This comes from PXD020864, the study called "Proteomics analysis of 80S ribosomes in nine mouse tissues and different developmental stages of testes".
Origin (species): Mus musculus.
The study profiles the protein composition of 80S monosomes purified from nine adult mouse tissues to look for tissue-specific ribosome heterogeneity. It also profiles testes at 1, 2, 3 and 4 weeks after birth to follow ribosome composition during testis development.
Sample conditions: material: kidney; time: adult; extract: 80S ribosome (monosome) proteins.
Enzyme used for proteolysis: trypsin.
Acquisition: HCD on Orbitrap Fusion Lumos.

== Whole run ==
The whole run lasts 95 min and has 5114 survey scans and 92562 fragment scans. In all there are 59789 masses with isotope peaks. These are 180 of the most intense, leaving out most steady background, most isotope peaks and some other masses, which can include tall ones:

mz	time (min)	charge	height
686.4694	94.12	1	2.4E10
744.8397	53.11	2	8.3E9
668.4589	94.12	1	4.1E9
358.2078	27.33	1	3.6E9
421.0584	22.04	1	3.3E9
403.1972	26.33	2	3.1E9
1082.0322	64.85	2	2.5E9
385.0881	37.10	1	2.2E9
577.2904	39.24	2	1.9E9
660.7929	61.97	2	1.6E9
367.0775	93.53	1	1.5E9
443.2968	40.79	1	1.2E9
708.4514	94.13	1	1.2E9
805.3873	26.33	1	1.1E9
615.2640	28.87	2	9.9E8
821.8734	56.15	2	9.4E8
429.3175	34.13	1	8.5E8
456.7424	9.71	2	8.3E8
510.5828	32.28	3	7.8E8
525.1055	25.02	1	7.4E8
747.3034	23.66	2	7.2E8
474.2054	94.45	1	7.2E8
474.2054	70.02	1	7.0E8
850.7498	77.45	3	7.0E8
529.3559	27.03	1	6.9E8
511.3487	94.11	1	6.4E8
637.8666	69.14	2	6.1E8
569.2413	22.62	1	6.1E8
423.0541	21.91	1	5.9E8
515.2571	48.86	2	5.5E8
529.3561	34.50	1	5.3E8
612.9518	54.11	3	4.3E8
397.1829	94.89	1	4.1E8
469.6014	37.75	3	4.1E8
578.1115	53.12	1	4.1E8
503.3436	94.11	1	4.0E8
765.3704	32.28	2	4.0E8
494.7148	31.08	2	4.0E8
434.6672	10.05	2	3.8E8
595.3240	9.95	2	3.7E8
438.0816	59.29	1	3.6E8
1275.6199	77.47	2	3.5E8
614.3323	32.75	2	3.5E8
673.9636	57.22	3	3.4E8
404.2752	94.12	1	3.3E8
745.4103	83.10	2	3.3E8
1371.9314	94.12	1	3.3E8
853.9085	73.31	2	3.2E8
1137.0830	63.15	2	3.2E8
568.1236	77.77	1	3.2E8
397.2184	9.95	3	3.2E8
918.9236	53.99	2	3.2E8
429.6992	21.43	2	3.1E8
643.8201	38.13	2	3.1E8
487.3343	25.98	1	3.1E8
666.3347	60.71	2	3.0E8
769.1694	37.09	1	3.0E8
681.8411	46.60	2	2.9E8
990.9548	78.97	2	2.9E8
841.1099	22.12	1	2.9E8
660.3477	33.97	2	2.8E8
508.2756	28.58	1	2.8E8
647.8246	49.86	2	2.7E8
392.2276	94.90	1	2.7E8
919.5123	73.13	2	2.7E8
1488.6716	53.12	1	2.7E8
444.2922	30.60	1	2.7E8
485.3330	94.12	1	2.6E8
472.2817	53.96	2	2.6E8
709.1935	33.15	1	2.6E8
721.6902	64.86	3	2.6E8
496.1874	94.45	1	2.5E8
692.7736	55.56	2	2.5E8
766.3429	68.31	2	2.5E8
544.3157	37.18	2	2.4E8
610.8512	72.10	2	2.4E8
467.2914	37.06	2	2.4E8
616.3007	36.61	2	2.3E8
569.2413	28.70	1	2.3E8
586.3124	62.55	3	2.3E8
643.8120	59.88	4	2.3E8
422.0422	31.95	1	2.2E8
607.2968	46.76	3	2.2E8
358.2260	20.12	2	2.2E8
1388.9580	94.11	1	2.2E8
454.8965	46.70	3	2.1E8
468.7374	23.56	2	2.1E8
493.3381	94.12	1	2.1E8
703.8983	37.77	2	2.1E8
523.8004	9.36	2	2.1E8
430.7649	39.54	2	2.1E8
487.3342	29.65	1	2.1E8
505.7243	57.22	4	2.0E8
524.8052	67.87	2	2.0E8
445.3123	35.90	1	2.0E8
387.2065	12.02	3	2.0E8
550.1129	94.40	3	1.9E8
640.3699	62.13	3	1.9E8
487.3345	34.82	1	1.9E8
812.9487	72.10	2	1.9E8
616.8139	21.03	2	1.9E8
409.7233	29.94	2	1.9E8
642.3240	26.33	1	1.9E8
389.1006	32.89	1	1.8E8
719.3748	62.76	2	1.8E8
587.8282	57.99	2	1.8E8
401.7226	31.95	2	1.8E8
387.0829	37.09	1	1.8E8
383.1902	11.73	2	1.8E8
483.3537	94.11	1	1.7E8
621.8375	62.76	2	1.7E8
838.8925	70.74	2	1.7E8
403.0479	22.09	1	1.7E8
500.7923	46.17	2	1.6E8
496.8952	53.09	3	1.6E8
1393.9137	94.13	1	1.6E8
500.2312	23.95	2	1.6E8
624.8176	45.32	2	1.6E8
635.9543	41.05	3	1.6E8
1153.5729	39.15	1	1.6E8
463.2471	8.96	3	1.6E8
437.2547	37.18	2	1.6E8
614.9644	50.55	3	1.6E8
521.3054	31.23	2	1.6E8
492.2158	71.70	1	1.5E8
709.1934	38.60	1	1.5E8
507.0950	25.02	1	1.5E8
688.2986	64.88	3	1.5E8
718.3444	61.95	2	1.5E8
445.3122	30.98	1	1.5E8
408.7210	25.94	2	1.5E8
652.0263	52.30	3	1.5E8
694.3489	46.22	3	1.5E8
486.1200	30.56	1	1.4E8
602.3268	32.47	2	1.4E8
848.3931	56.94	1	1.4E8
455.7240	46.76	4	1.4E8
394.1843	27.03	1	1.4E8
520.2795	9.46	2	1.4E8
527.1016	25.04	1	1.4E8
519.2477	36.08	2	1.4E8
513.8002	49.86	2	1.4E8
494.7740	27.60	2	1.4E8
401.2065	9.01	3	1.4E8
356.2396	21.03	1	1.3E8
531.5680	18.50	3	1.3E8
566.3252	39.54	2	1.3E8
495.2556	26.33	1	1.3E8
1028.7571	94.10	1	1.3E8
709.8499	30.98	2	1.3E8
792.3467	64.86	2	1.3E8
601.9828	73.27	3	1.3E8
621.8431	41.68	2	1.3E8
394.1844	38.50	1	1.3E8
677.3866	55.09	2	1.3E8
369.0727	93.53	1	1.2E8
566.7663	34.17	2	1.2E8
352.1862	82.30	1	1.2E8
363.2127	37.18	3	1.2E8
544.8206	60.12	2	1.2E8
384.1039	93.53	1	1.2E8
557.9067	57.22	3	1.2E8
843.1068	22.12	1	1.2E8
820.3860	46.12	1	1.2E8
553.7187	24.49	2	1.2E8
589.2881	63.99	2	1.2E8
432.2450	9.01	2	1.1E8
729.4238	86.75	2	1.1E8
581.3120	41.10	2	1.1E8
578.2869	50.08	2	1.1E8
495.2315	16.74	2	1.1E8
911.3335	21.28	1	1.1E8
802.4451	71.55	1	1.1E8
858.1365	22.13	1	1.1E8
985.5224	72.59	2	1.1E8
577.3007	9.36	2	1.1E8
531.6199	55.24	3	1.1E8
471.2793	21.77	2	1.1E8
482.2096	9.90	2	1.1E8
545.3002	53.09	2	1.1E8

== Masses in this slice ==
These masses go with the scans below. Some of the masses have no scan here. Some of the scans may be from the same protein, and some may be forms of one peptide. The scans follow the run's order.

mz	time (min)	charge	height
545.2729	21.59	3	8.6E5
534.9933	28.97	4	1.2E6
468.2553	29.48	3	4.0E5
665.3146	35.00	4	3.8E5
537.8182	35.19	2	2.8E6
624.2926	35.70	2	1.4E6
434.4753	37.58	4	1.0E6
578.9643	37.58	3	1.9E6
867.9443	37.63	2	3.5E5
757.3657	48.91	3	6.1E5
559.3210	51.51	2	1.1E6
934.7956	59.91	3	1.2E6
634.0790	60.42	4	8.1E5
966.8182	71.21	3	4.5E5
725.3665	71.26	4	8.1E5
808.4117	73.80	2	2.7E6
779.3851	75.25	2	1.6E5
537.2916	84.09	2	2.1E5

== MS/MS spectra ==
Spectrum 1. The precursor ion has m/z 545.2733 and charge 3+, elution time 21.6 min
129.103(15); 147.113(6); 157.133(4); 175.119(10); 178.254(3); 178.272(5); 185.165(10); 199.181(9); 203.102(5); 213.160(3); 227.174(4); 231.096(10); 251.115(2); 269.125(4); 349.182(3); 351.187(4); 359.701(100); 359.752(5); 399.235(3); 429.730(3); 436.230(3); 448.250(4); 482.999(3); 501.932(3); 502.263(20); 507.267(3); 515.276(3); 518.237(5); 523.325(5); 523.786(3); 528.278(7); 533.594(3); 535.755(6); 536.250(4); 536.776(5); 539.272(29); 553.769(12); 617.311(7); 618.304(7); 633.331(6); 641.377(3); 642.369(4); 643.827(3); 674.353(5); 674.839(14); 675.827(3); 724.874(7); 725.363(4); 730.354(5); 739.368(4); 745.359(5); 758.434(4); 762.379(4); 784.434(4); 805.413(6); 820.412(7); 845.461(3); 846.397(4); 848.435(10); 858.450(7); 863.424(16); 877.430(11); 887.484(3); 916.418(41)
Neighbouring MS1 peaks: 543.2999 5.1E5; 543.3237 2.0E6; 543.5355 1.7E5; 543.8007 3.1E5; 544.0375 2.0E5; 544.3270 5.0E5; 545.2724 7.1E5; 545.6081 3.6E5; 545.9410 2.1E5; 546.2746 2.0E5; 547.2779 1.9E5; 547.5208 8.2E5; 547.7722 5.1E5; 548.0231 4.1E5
Top hit: ERLELC[+57.0215]DNRVSSR 99%
From: Cytochrome b-c1 complex subunit 6, mitochondrial (Uqcrh, P99028)
Peak labels: 359.701 (y6++), 916.418 (b7), 539.272 (parent-H2O+++), 502.263 (y12+++), 674.839 (y11++), 553.769 (y9++), 175.119 (y1), 528.278 (b4), 618.304 (y10++), 730.354 (b12++), 269.125 (b2-NH3), 351.187 (y6-NH3++), 448.250 (y4), 349.182 (y3), 399.235 (b3)

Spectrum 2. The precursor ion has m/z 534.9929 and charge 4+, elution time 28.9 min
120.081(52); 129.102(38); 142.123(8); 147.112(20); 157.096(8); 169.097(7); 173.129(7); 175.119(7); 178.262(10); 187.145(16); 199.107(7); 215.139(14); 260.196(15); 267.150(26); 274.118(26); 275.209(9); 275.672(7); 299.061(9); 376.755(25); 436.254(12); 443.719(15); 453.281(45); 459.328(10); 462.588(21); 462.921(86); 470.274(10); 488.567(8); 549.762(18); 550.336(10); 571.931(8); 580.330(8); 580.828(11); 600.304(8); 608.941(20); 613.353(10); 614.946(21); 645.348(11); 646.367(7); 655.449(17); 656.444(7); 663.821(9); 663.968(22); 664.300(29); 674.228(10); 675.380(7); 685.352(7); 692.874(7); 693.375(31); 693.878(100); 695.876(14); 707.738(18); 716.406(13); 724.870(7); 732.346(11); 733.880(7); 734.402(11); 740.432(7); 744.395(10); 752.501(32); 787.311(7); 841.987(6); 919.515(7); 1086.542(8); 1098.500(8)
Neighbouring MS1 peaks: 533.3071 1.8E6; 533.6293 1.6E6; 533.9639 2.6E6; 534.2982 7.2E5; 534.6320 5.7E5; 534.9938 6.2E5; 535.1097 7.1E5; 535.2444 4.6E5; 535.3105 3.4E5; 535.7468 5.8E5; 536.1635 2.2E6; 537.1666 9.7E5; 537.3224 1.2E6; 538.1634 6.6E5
Top hit: FFESYHEVPDGTQC[+57.0215]HRK 99%
From: NADH dehydrogenase [ubiquinone] 1 alpha subcomplex subunit 11 (Ndufa11, Q9D8B4)
Peak labels: 120.081 (immonium F), 129.102 (y1-H2O), 664.300 (b16+++), 267.150 (a2), 663.968 (y16+++), 614.946 (y15+++), 147.112 (y1), 549.762 (y9++), 443.719 (y7++), 732.346 (y12++), 663.821 (y11++), 571.931 (y14+++), 488.567 (y12+++), 600.304 (y4), 1098.500 (y9)

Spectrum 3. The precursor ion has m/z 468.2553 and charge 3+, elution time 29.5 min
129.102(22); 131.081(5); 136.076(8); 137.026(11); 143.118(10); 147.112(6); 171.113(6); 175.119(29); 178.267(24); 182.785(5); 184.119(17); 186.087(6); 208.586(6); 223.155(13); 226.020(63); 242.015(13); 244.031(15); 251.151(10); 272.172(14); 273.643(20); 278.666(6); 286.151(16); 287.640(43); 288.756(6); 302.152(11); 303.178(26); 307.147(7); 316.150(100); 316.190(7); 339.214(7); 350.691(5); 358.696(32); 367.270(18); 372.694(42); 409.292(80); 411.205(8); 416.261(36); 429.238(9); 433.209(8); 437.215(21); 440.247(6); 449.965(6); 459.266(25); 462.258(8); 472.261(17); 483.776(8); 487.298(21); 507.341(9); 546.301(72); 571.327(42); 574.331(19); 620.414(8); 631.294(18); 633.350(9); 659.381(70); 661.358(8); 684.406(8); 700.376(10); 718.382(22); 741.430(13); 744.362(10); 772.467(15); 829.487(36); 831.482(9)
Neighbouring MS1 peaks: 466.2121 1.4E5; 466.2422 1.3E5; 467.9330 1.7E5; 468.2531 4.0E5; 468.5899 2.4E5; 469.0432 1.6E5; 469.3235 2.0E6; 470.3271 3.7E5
Top hit: HLADHGLLSGVQR 99%
From: Small ribosomal subunit protein uS14m (Mrps14, Q9CR88)
Peak labels: 316.150 (b6++), 546.301 (y5), 659.381 (y6), 287.640 (b5++), 372.694 (b7++), 829.487 (y8), 175.119 (y1), 303.178 (y2), 459.266 (y4), 437.215 (b4), 631.294 (b6), 286.151 (y2-NH3), 772.467 (y7), 223.155 (a2), 251.151 (b2), 143.118 (int. GL-CO), 633.350 (y12++), 429.238 (b8++), 483.776 (y9++), 462.258 (parent-H2O+++), 307.147 (b6-H2O++), 171.113 (int. GL)
Likely also present: KPM[+15.9949]VVLGSSALQR (3+, m/z 467.93): 416.261 (y3), 472.261 (b4), 487.298 (y4), 571.327 (b5), 574.331 (y5), 661.358 (y6), 684.406 (b6), 718.382 (y7), 741.430 (b7)

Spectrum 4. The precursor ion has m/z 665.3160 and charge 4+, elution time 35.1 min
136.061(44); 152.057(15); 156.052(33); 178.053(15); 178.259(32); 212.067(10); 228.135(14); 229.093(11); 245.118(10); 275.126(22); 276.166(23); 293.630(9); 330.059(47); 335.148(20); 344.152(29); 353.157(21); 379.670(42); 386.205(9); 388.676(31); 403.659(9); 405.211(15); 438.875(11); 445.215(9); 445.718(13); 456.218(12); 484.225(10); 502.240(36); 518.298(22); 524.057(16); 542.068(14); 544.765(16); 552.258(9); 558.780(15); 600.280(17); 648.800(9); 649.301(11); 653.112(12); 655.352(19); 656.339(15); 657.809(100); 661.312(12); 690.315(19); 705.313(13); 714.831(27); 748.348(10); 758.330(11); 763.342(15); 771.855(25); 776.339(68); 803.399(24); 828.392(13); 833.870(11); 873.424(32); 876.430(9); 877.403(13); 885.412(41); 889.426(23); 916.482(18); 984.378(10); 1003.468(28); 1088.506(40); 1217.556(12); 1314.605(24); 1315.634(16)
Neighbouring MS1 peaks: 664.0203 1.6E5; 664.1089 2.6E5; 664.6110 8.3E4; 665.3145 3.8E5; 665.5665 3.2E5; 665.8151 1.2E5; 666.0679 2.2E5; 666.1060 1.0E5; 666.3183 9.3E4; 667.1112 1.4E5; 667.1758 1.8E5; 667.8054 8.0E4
Top hit: HHNQSTAINLNNPESQSMHLETR 99%
From: Eukaryotic translation initiation factor 3 subunit A (Eif3a, P23116)
Peak labels: 657.809 (y11++), 776.339 (b7), 379.670 (b7-H2O++), 885.412 (y15++), 1088.506 (y9), 502.240 (b9++), 873.424 (y7), 388.676 (b7++), 344.152 (b6-H2O++), 1003.468 (b9), 714.831 (y12++), 771.855 (y13++), 1314.605 (y11), 889.426 (b8), 276.166 (y2), 275.126 (b2), 518.298 (y4), 353.157 (b6++), 655.352 (y5), 600.280 (y10-H2O++), 544.765 (y9++), 763.342 (y13-NH3++), 405.211 (y3), 558.780 (b10++), 228.135 (int. IN), 828.392 (y14++), 705.313 (b6), 456.218 (int. NLNN), 1217.556 (y10), 229.093 (int. NN), 649.301 (y11-NH3++), 758.330 (b7-H2O), 438.875 (y11+++), 748.348 (a7), 293.630 (b5-H2O++), 445.215 (b8++), 648.800 (y11-H2O++)

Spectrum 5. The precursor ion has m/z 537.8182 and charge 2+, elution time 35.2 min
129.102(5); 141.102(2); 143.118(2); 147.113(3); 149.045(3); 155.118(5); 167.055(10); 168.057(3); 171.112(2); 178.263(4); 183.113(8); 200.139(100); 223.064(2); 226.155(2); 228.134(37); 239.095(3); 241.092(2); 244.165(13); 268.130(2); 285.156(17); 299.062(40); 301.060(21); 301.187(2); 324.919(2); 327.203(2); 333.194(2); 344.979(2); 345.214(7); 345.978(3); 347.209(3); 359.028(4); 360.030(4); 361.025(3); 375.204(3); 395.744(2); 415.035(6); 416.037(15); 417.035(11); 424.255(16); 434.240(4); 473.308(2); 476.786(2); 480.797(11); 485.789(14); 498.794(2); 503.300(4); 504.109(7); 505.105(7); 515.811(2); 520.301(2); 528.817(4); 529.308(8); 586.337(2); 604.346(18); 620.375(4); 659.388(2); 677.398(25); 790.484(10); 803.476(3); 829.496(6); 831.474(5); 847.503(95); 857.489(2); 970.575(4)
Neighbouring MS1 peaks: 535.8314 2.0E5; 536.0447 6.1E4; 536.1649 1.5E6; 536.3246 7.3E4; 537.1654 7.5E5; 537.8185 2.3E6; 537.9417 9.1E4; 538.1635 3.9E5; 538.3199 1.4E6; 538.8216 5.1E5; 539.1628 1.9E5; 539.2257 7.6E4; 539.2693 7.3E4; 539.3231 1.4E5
Top hit: NIGLGFKTPK 99%
From: Small ribosomal subunit protein uS17 (Rps11, P62281)
Peak labels: 200.139 (a2), 847.503 (y8), 228.134 (b2), 677.398 (y6), 285.156 (b3), 424.255 (y8++), 244.165 (y2), 480.797 (y9++), 790.484 (y7), 529.308 (parent-NH3++), 345.214 (y3), 829.496 (y8-H2O), 831.474 (b8), 129.102 (y1-H2O), 434.240 (int. GFKT), 528.817 (parent-H2O++), 620.375 (y5), 375.204 (int. GLGF), 147.113 (y1), 803.476 (a8), 226.155 (y2-H2O), 143.118 (int. IG-CO), 268.130 (b3-NH3), 333.194 (int. GFK), 473.308 (y4), 327.203 (y3-H2O), 659.388 (y6-H2O), 171.112 (int. IG), 395.744 (y7++)

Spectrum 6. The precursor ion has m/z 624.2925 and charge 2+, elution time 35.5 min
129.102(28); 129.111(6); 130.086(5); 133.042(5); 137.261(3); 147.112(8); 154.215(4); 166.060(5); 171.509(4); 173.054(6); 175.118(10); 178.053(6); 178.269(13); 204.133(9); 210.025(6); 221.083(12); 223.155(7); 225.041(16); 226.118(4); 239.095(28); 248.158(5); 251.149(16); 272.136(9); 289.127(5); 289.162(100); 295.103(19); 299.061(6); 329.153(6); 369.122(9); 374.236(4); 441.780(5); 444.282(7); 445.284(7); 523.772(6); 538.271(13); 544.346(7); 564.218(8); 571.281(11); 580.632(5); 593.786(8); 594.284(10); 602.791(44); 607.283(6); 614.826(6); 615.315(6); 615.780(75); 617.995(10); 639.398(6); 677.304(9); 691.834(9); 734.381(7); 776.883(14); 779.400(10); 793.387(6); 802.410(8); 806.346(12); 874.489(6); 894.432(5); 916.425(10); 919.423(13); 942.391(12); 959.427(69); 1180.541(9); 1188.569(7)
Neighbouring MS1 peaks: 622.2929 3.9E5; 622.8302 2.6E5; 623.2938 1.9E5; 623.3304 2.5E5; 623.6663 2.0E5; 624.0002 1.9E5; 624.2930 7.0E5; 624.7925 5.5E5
Top hit: [+43.0058]-ERLELC[+57.0215]DNR 70%
From: Cytochrome b-c1 complex subunit 6, mitochondrial (Uqcrh, P99028), if the peptide is right
Peak labels: 289.162 (y2), 615.780 (parent-NH3++), 959.427 (b7), 538.271 (y8++), 919.423 (y7), 806.346 (y6), 942.391 (b7-NH3), 571.281 (b4), 175.118 (y1), 272.136 (y2-NH3), 677.304 (y5), 564.218 (y4), 329.153 (b2), 173.054 (b1), 133.042 (immonium C(cam))

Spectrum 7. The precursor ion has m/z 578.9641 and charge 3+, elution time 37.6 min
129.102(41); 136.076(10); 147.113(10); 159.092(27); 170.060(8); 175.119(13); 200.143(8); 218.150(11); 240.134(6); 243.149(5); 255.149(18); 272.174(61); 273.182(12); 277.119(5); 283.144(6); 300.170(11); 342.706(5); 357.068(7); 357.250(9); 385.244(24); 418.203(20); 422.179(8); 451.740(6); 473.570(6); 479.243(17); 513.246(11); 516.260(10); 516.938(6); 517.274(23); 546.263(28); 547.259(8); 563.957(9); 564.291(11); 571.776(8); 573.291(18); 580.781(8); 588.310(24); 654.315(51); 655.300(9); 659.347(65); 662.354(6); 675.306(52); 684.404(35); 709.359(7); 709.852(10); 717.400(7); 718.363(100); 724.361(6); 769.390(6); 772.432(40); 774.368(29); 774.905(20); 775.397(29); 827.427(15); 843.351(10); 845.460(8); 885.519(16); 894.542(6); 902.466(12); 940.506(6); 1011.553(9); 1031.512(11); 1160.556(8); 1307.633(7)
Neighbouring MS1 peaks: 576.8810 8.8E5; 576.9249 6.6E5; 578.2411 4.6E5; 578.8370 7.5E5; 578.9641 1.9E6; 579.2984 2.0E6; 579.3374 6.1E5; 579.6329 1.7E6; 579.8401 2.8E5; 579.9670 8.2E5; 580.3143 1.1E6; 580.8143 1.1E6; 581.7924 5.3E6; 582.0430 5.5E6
Top hit: WIKFEEKVEQGGER 99%
From: Electrogenic sodium bicarbonate cotransporter 1 (Slc4a4, O88343)
Peak labels: 718.363 (y12++), 659.347 (b10++), 272.174 (a2), 675.306 (y6), 654.315 (y11++), 774.368 (y7), 546.263 (y5), 159.092 (immonium W), 418.203 (y4), 774.905 (y13++), 573.291 (parent-NH3+++), 479.243 (y12+++), 175.119 (y1), 902.466 (y8), 1031.512 (y9), 300.170 (b2), 516.260 (y9++), 709.852 (y12-NH3++), 571.776 (y10-H2O++), 1160.556 (y10), 580.781 (y10++), 1307.633 (y11), 709.359 (y12-H2O++), 516.938 (y13+++), 451.740 (y8++), 277.119 (int. FE)
Likely also present: TGLLIAAGGGGAAK (2+, m/z 578.84): 147.113 (y1), 218.150 (y2), 385.244 (b4), 517.274 (y7), 588.310 (y8), 772.432 (y10), 885.519 (y11)

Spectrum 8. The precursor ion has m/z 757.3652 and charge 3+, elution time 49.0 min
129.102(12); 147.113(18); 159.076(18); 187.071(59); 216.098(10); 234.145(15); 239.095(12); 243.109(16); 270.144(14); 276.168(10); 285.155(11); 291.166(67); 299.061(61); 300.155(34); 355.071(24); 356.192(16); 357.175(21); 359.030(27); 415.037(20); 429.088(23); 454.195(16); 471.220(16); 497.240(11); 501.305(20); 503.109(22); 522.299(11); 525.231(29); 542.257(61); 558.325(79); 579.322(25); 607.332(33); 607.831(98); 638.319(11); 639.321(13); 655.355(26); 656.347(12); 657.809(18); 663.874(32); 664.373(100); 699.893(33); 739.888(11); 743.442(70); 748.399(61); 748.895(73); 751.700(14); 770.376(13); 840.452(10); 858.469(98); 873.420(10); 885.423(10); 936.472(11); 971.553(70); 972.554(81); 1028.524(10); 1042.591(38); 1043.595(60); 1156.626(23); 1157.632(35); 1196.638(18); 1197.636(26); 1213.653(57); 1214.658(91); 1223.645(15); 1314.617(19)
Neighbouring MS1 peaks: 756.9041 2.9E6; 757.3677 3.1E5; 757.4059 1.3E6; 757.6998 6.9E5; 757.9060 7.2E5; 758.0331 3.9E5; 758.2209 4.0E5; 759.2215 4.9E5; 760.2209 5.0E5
Against scan 4, the neutral mass is about 388.16 Da lighter. Shared peaks include that scan's y2, y5, y7, y11, y11++ and y15++.
Top hit: QSTAINLNNPESQSMHLETR 65%
From: Eukaryotic translation initiation factor 3 subunit A (Eif3a, P23116), if the peptide is right
Peak labels: 655.355 (y5), 1314.617 (y11), 657.809 (y11++), 751.700 (parent-NH3+++), 638.319 (y5-NH3), 216.098 (b2), 885.423 (y15++), 873.420 (y7), 276.168 (y2)

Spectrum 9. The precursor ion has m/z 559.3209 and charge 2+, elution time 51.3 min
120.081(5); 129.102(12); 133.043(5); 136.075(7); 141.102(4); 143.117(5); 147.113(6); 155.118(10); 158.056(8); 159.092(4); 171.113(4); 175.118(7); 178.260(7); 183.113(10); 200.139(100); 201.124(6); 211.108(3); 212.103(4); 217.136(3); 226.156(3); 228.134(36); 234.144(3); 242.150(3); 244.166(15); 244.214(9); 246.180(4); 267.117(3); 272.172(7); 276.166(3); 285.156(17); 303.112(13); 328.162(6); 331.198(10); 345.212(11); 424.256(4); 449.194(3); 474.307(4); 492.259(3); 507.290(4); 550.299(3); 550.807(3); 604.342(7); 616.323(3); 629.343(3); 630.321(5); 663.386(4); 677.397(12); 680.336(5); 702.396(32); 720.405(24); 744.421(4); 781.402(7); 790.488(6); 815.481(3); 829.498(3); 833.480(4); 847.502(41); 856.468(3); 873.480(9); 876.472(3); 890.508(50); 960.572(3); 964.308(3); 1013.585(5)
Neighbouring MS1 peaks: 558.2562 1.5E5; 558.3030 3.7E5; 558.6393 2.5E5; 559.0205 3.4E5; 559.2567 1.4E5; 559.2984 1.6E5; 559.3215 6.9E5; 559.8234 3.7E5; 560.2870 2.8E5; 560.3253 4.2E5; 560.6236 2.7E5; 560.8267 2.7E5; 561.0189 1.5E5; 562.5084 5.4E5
Against scan 5, the neutral mass is about 43.01 Da heavier. Shared peaks include scan 5's b2, b3, y1, y2 and y3. Moved by the same mass: scan 5's y5 to 663.386, y6 to 720.405, y7 to 833.480, y8 to 890.508.
Top hit: NIGLGFK[+43.0058]TPK 90%
From: Small ribosomal subunit protein uS17 (Rps11, P62281)
Peak labels: 200.139 (a2), 890.508 (y8), 228.134 (b2), 702.396 (y6-H2O), 720.405 (y6), 285.156 (b3), 244.166 (y2), 129.102 (y1-H2O), 345.212 (y3), 873.480 (y8-NH3), 147.113 (y1), 120.081 (immonium F), 143.117 (int. IG-CO), 171.113 (int. IG), 833.480 (y7), 663.386 (y5), 815.481 (y7-H2O), 211.108 (b2-NH3), 856.468 (b8-H2O), 550.807 (parent-NH3++), 226.156 (y2-H2O)

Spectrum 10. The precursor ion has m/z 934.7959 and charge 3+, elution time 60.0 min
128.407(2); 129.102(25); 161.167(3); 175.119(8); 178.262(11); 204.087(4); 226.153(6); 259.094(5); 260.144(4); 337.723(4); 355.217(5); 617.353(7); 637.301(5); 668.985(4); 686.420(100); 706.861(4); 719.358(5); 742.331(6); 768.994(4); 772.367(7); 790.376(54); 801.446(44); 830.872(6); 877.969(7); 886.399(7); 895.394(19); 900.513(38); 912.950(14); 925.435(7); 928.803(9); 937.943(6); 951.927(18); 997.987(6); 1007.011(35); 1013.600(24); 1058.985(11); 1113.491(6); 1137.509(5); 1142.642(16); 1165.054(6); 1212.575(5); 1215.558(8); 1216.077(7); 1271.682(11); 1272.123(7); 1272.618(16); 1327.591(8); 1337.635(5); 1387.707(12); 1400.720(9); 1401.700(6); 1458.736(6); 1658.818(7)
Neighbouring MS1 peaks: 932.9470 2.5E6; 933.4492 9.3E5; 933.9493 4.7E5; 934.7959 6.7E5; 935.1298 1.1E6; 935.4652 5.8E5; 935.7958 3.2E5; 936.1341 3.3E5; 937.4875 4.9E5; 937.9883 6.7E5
Top hit: KMLTGSGDPKEEEEEELVDPLTTVR 99%
From: Cytochrome b-c1 complex subunit 6, mitochondrial (Uqcrh, P99028)
Peak labels: 686.420 (y6), 790.376 (b8), 801.446 (y7), 900.513 (y8), 1007.011 (y17++), 1013.600 (y9), 895.394 (b16++), 951.927 (b17++), 1272.618 (y23++ isotope), 1142.642 (y10), 1271.682 (y11), 1058.985 (b19++), 1400.720 (y12), 175.119 (y1), 772.367 (b8-H2O), 1272.123 (y23++), 1658.818 (y14), 1165.054 (y21++), 226.153 (int. PK), 830.872 (b15++), 1337.635 (y24++), 259.094 (int. EE), 355.217 (b3-H2O), 637.301 (b12++), 260.144 (b2)

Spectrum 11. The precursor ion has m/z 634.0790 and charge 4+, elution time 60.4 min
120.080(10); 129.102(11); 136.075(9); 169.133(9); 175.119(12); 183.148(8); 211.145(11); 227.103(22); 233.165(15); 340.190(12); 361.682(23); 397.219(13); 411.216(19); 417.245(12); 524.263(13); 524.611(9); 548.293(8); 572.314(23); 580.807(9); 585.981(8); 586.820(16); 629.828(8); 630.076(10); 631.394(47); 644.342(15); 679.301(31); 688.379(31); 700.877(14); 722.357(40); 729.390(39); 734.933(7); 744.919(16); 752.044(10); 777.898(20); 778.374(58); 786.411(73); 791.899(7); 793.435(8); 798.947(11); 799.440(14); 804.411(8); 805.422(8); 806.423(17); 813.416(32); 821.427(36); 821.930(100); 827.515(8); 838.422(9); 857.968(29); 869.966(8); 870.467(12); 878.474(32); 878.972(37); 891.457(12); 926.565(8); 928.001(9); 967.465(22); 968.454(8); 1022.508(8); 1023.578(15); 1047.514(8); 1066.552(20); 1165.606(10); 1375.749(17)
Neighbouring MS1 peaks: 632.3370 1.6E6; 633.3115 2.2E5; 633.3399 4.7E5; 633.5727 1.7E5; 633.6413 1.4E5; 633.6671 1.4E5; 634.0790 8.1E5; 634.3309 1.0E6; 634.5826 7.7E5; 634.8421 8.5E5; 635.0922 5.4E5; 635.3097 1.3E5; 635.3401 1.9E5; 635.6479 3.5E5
Top hit: [-17.0265]-QLYYQVLNFAM[+15.9949]IVSSALM[+15.9949]IWK 20% or [-17.0265]-QLYYQVLNFAMIVSSALM[+15.9949]IW[+15.9949]K 10%
The peaks do not settle the modification site.
From: Signal peptidase complex catalytic subunit SEC11C (Sec11c, Q9D8V7), if the peptide is right
Peak labels, taking the likeliest candidate: 821.930 (y14++), 778.374 (b6), 878.972 (y15++ isotope), 813.416 (y14-NH3++), 878.474 (y15++), 679.301 (b5), 870.467 (y15-NH3++ isotope), 891.457 (b7), 129.102 (y1-H2O), 120.080 (immonium F), 630.076 (parent-NH3++++ isotope), 928.001 (y16++), 136.075 (immonium Y), 869.966 (y15-NH3++), 629.828 (parent-NH3++++)
Likely also present: GHRIEEVPELPLVVEDKVEGYK (4+, m/z 634.59): 722.357 (b6), 821.427 (b7), 1165.606 (y10), 1375.749 (y12)

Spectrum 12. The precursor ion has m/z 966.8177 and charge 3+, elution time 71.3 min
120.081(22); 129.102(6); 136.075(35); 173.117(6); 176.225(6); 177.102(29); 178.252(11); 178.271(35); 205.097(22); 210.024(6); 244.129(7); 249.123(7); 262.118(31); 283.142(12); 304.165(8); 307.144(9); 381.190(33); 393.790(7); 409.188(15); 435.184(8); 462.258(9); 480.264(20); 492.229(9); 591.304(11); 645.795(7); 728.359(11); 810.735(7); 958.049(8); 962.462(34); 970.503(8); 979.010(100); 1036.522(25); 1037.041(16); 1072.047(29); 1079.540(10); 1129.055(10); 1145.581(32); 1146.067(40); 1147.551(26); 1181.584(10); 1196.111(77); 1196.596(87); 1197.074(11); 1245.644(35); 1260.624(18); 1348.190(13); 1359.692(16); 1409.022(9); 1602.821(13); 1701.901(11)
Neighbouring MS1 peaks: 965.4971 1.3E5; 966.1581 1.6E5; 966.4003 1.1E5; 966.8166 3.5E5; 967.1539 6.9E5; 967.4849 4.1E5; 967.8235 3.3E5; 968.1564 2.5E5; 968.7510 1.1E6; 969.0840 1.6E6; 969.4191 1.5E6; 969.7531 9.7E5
Top hit: GFGFVTFADPASVDKVLGQPHHELDSK 99%
From: RNA-binding protein Musashi homolog 2 (Msi2, Q920Q6)
Peak labels: 979.010 (y18++), 1196.111 (y22++), 1146.067 (b22-NH3++), 1245.644 (y23++), 962.462 (y8), 381.190 (a4), 1145.581 (y21++), 262.118 (b3), 1072.047 (y20++), 177.102 (a2), 1147.551 (y10), 1036.522 (y19++), 205.097 (b2), 120.081 (immonium F), 1260.624 (y11), 1359.692 (y12), 409.188 (b4), 1602.821 (y14), 283.142 (int. GQP), 591.304 (y5), 728.359 (y6), 1701.901 (y15), 462.258 (y4), 304.165 (int. GFV), 970.503 (y18-NH3++), 244.129 (int. DK), 249.123 (int. TF), 129.102 (y1-H2O)

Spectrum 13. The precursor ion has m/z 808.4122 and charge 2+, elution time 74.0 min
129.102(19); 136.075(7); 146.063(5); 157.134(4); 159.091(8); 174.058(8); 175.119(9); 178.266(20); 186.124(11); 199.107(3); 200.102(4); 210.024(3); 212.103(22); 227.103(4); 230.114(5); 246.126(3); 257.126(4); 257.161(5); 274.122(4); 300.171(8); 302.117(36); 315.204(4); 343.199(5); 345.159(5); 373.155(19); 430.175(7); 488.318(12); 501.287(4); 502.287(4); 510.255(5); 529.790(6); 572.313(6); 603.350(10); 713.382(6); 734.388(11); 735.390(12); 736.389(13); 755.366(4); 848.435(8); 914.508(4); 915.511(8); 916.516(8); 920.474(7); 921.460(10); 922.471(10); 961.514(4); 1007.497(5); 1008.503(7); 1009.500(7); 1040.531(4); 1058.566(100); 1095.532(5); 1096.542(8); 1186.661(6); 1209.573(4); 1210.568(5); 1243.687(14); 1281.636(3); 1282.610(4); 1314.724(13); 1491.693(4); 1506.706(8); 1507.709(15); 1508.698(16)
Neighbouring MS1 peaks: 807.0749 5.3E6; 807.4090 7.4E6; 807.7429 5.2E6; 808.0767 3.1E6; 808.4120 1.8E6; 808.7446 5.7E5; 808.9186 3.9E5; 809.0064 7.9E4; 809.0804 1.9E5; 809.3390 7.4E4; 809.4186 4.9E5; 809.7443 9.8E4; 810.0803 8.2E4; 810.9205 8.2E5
Top hit: [+42.0106]-MQAGKPILYSYFR 90%
From: Maleylacetoacetate isomerase (Gstz1, Q9WVL0)
Peak labels: 1058.566 (y8), 302.117 (b2), 373.155 (b3), 1243.687 (y10), 1314.724 (y11), 186.124 (int. GK), 175.119 (y1), 174.058 (b1), 848.435 (y6), 430.175 (b4), 136.075 (immonium Y), 713.382 (y12-NH3++), 1186.661 (y9), 529.790 (y8++), 257.161 (int. AGK), 146.063 (a1), 345.159 (a3), 274.122 (a2), 257.126 (int. QAG), 961.514 (y7), 200.102 (int. QA)
Likely also present: ASALAC[+57.0215]LKVPEANSSWMDTVIR (3+, m/z 807.07): 230.114 (b3), 343.199 (b4), 488.318 (y4), 603.350 (y5), 734.388 (y6), 914.508 (b9), 1007.497 (y8)

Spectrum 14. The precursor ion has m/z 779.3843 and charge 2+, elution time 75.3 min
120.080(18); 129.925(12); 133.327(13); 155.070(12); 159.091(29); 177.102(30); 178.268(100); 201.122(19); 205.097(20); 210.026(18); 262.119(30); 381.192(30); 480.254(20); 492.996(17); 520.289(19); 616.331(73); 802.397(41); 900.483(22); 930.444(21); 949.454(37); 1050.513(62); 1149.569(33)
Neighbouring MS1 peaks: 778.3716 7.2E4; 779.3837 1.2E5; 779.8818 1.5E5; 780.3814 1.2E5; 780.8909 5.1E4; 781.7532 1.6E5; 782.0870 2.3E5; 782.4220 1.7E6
Top hit: GFGFVTFADPASVDK 99%
From: RNA-binding protein Musashi homolog 2 (Msi2, Q920Q6)
Peak labels: 616.331 (y6), 1050.513 (y10), 802.397 (y8), 949.454 (y9), 1149.569 (y11), 262.119 (b3), 177.102 (a2), 205.097 (b2), 201.122 (int. VT), 120.080 (immonium F)

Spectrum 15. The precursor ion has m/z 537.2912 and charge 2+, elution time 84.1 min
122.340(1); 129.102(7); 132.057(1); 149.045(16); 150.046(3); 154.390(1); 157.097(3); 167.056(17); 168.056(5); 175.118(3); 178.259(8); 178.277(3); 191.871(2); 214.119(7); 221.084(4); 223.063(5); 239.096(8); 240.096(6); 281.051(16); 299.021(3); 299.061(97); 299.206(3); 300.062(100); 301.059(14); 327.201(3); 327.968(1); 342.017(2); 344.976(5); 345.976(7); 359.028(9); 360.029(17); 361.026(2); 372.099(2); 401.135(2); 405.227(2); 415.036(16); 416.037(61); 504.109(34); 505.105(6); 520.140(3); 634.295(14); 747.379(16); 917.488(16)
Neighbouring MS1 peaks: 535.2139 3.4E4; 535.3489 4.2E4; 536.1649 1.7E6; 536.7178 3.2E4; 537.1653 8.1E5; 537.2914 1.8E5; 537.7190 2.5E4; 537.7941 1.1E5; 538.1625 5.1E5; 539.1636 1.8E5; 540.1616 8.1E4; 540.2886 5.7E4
Top hit: [+43.0058]-IGLINDMVR 40%
From: Eukaryotic translation initiation factor 3 subunit A (Eif3a, P23116), if the peptide is right
Peak labels: 917.488 (y8), 747.379 (y6), 634.295 (y5), 129.102 (a1), 214.119 (b2), 327.201 (b3), 299.206 (a3), 175.118 (y1), 157.097 (b1), 405.227 (y3)

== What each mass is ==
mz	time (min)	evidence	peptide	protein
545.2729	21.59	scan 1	ERLELC[+57.0215]DNRVSSR	Uqcrh
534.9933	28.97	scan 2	FFESYHEVPDGTQC[+57.0215]HRK	Ndufa11
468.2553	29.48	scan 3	HLADHGLLSGVQR	Mrps14
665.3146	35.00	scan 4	HHNQSTAINLNNPESQSMHLETR	Eif3a
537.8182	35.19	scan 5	NIGLGFKTPK	Rps11
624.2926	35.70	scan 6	[+43.0058]-ERLELC[+57.0215]DNR (uncertain)	Uqcrh, if the peptide is right
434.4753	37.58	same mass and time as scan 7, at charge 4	WIKFEEKVEQGGER	Slc4a4
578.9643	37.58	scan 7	WIKFEEKVEQGGER	Slc4a4
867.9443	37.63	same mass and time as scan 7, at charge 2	WIKFEEKVEQGGER	Slc4a4
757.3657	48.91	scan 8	QSTAINLNNPESQSMHLETR (uncertain)	Eif3a, if the peptide is right
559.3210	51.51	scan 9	NIGLGFK[+43.0058]TPK	Rps11
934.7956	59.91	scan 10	KMLTGSGDPKEEEEEELVDPLTTVR	Uqcrh
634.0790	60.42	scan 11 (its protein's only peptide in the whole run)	[-17.0265]-QLYYQVLNFAM[+15.9949]IVSSALM[+15.9949]IWK (only a guess)	Sec11c, if the peptide is right (rests on one peptide)
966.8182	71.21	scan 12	GFGFVTFADPASVDKVLGQPHHELDSK	Msi2
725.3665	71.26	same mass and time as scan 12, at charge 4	GFGFVTFADPASVDKVLGQPHHELDSK	Msi2
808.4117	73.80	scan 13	[+42.0106]-MQAGKPILYSYFR	Gstz1
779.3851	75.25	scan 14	GFGFVTFADPASVDK	Msi2
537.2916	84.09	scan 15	[+43.0058]-IGLINDMVR (only a guess)	Eif3a, if the peptide is right

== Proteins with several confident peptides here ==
- Scans 1 and 10: 2 peptides of Cytochrome b-c1 complex subunit 6, mitochondrial (Uqcrh, P99028). These scans cover residues 8-32 and 46-58 of its 89 residues. Scan 6 may belong here too.
- Scans 12 and 14: 2 peptides of RNA-binding protein Musashi homolog 2 (Msi2, Q920Q6). These scans cover residues 63-89 of its 346 residues.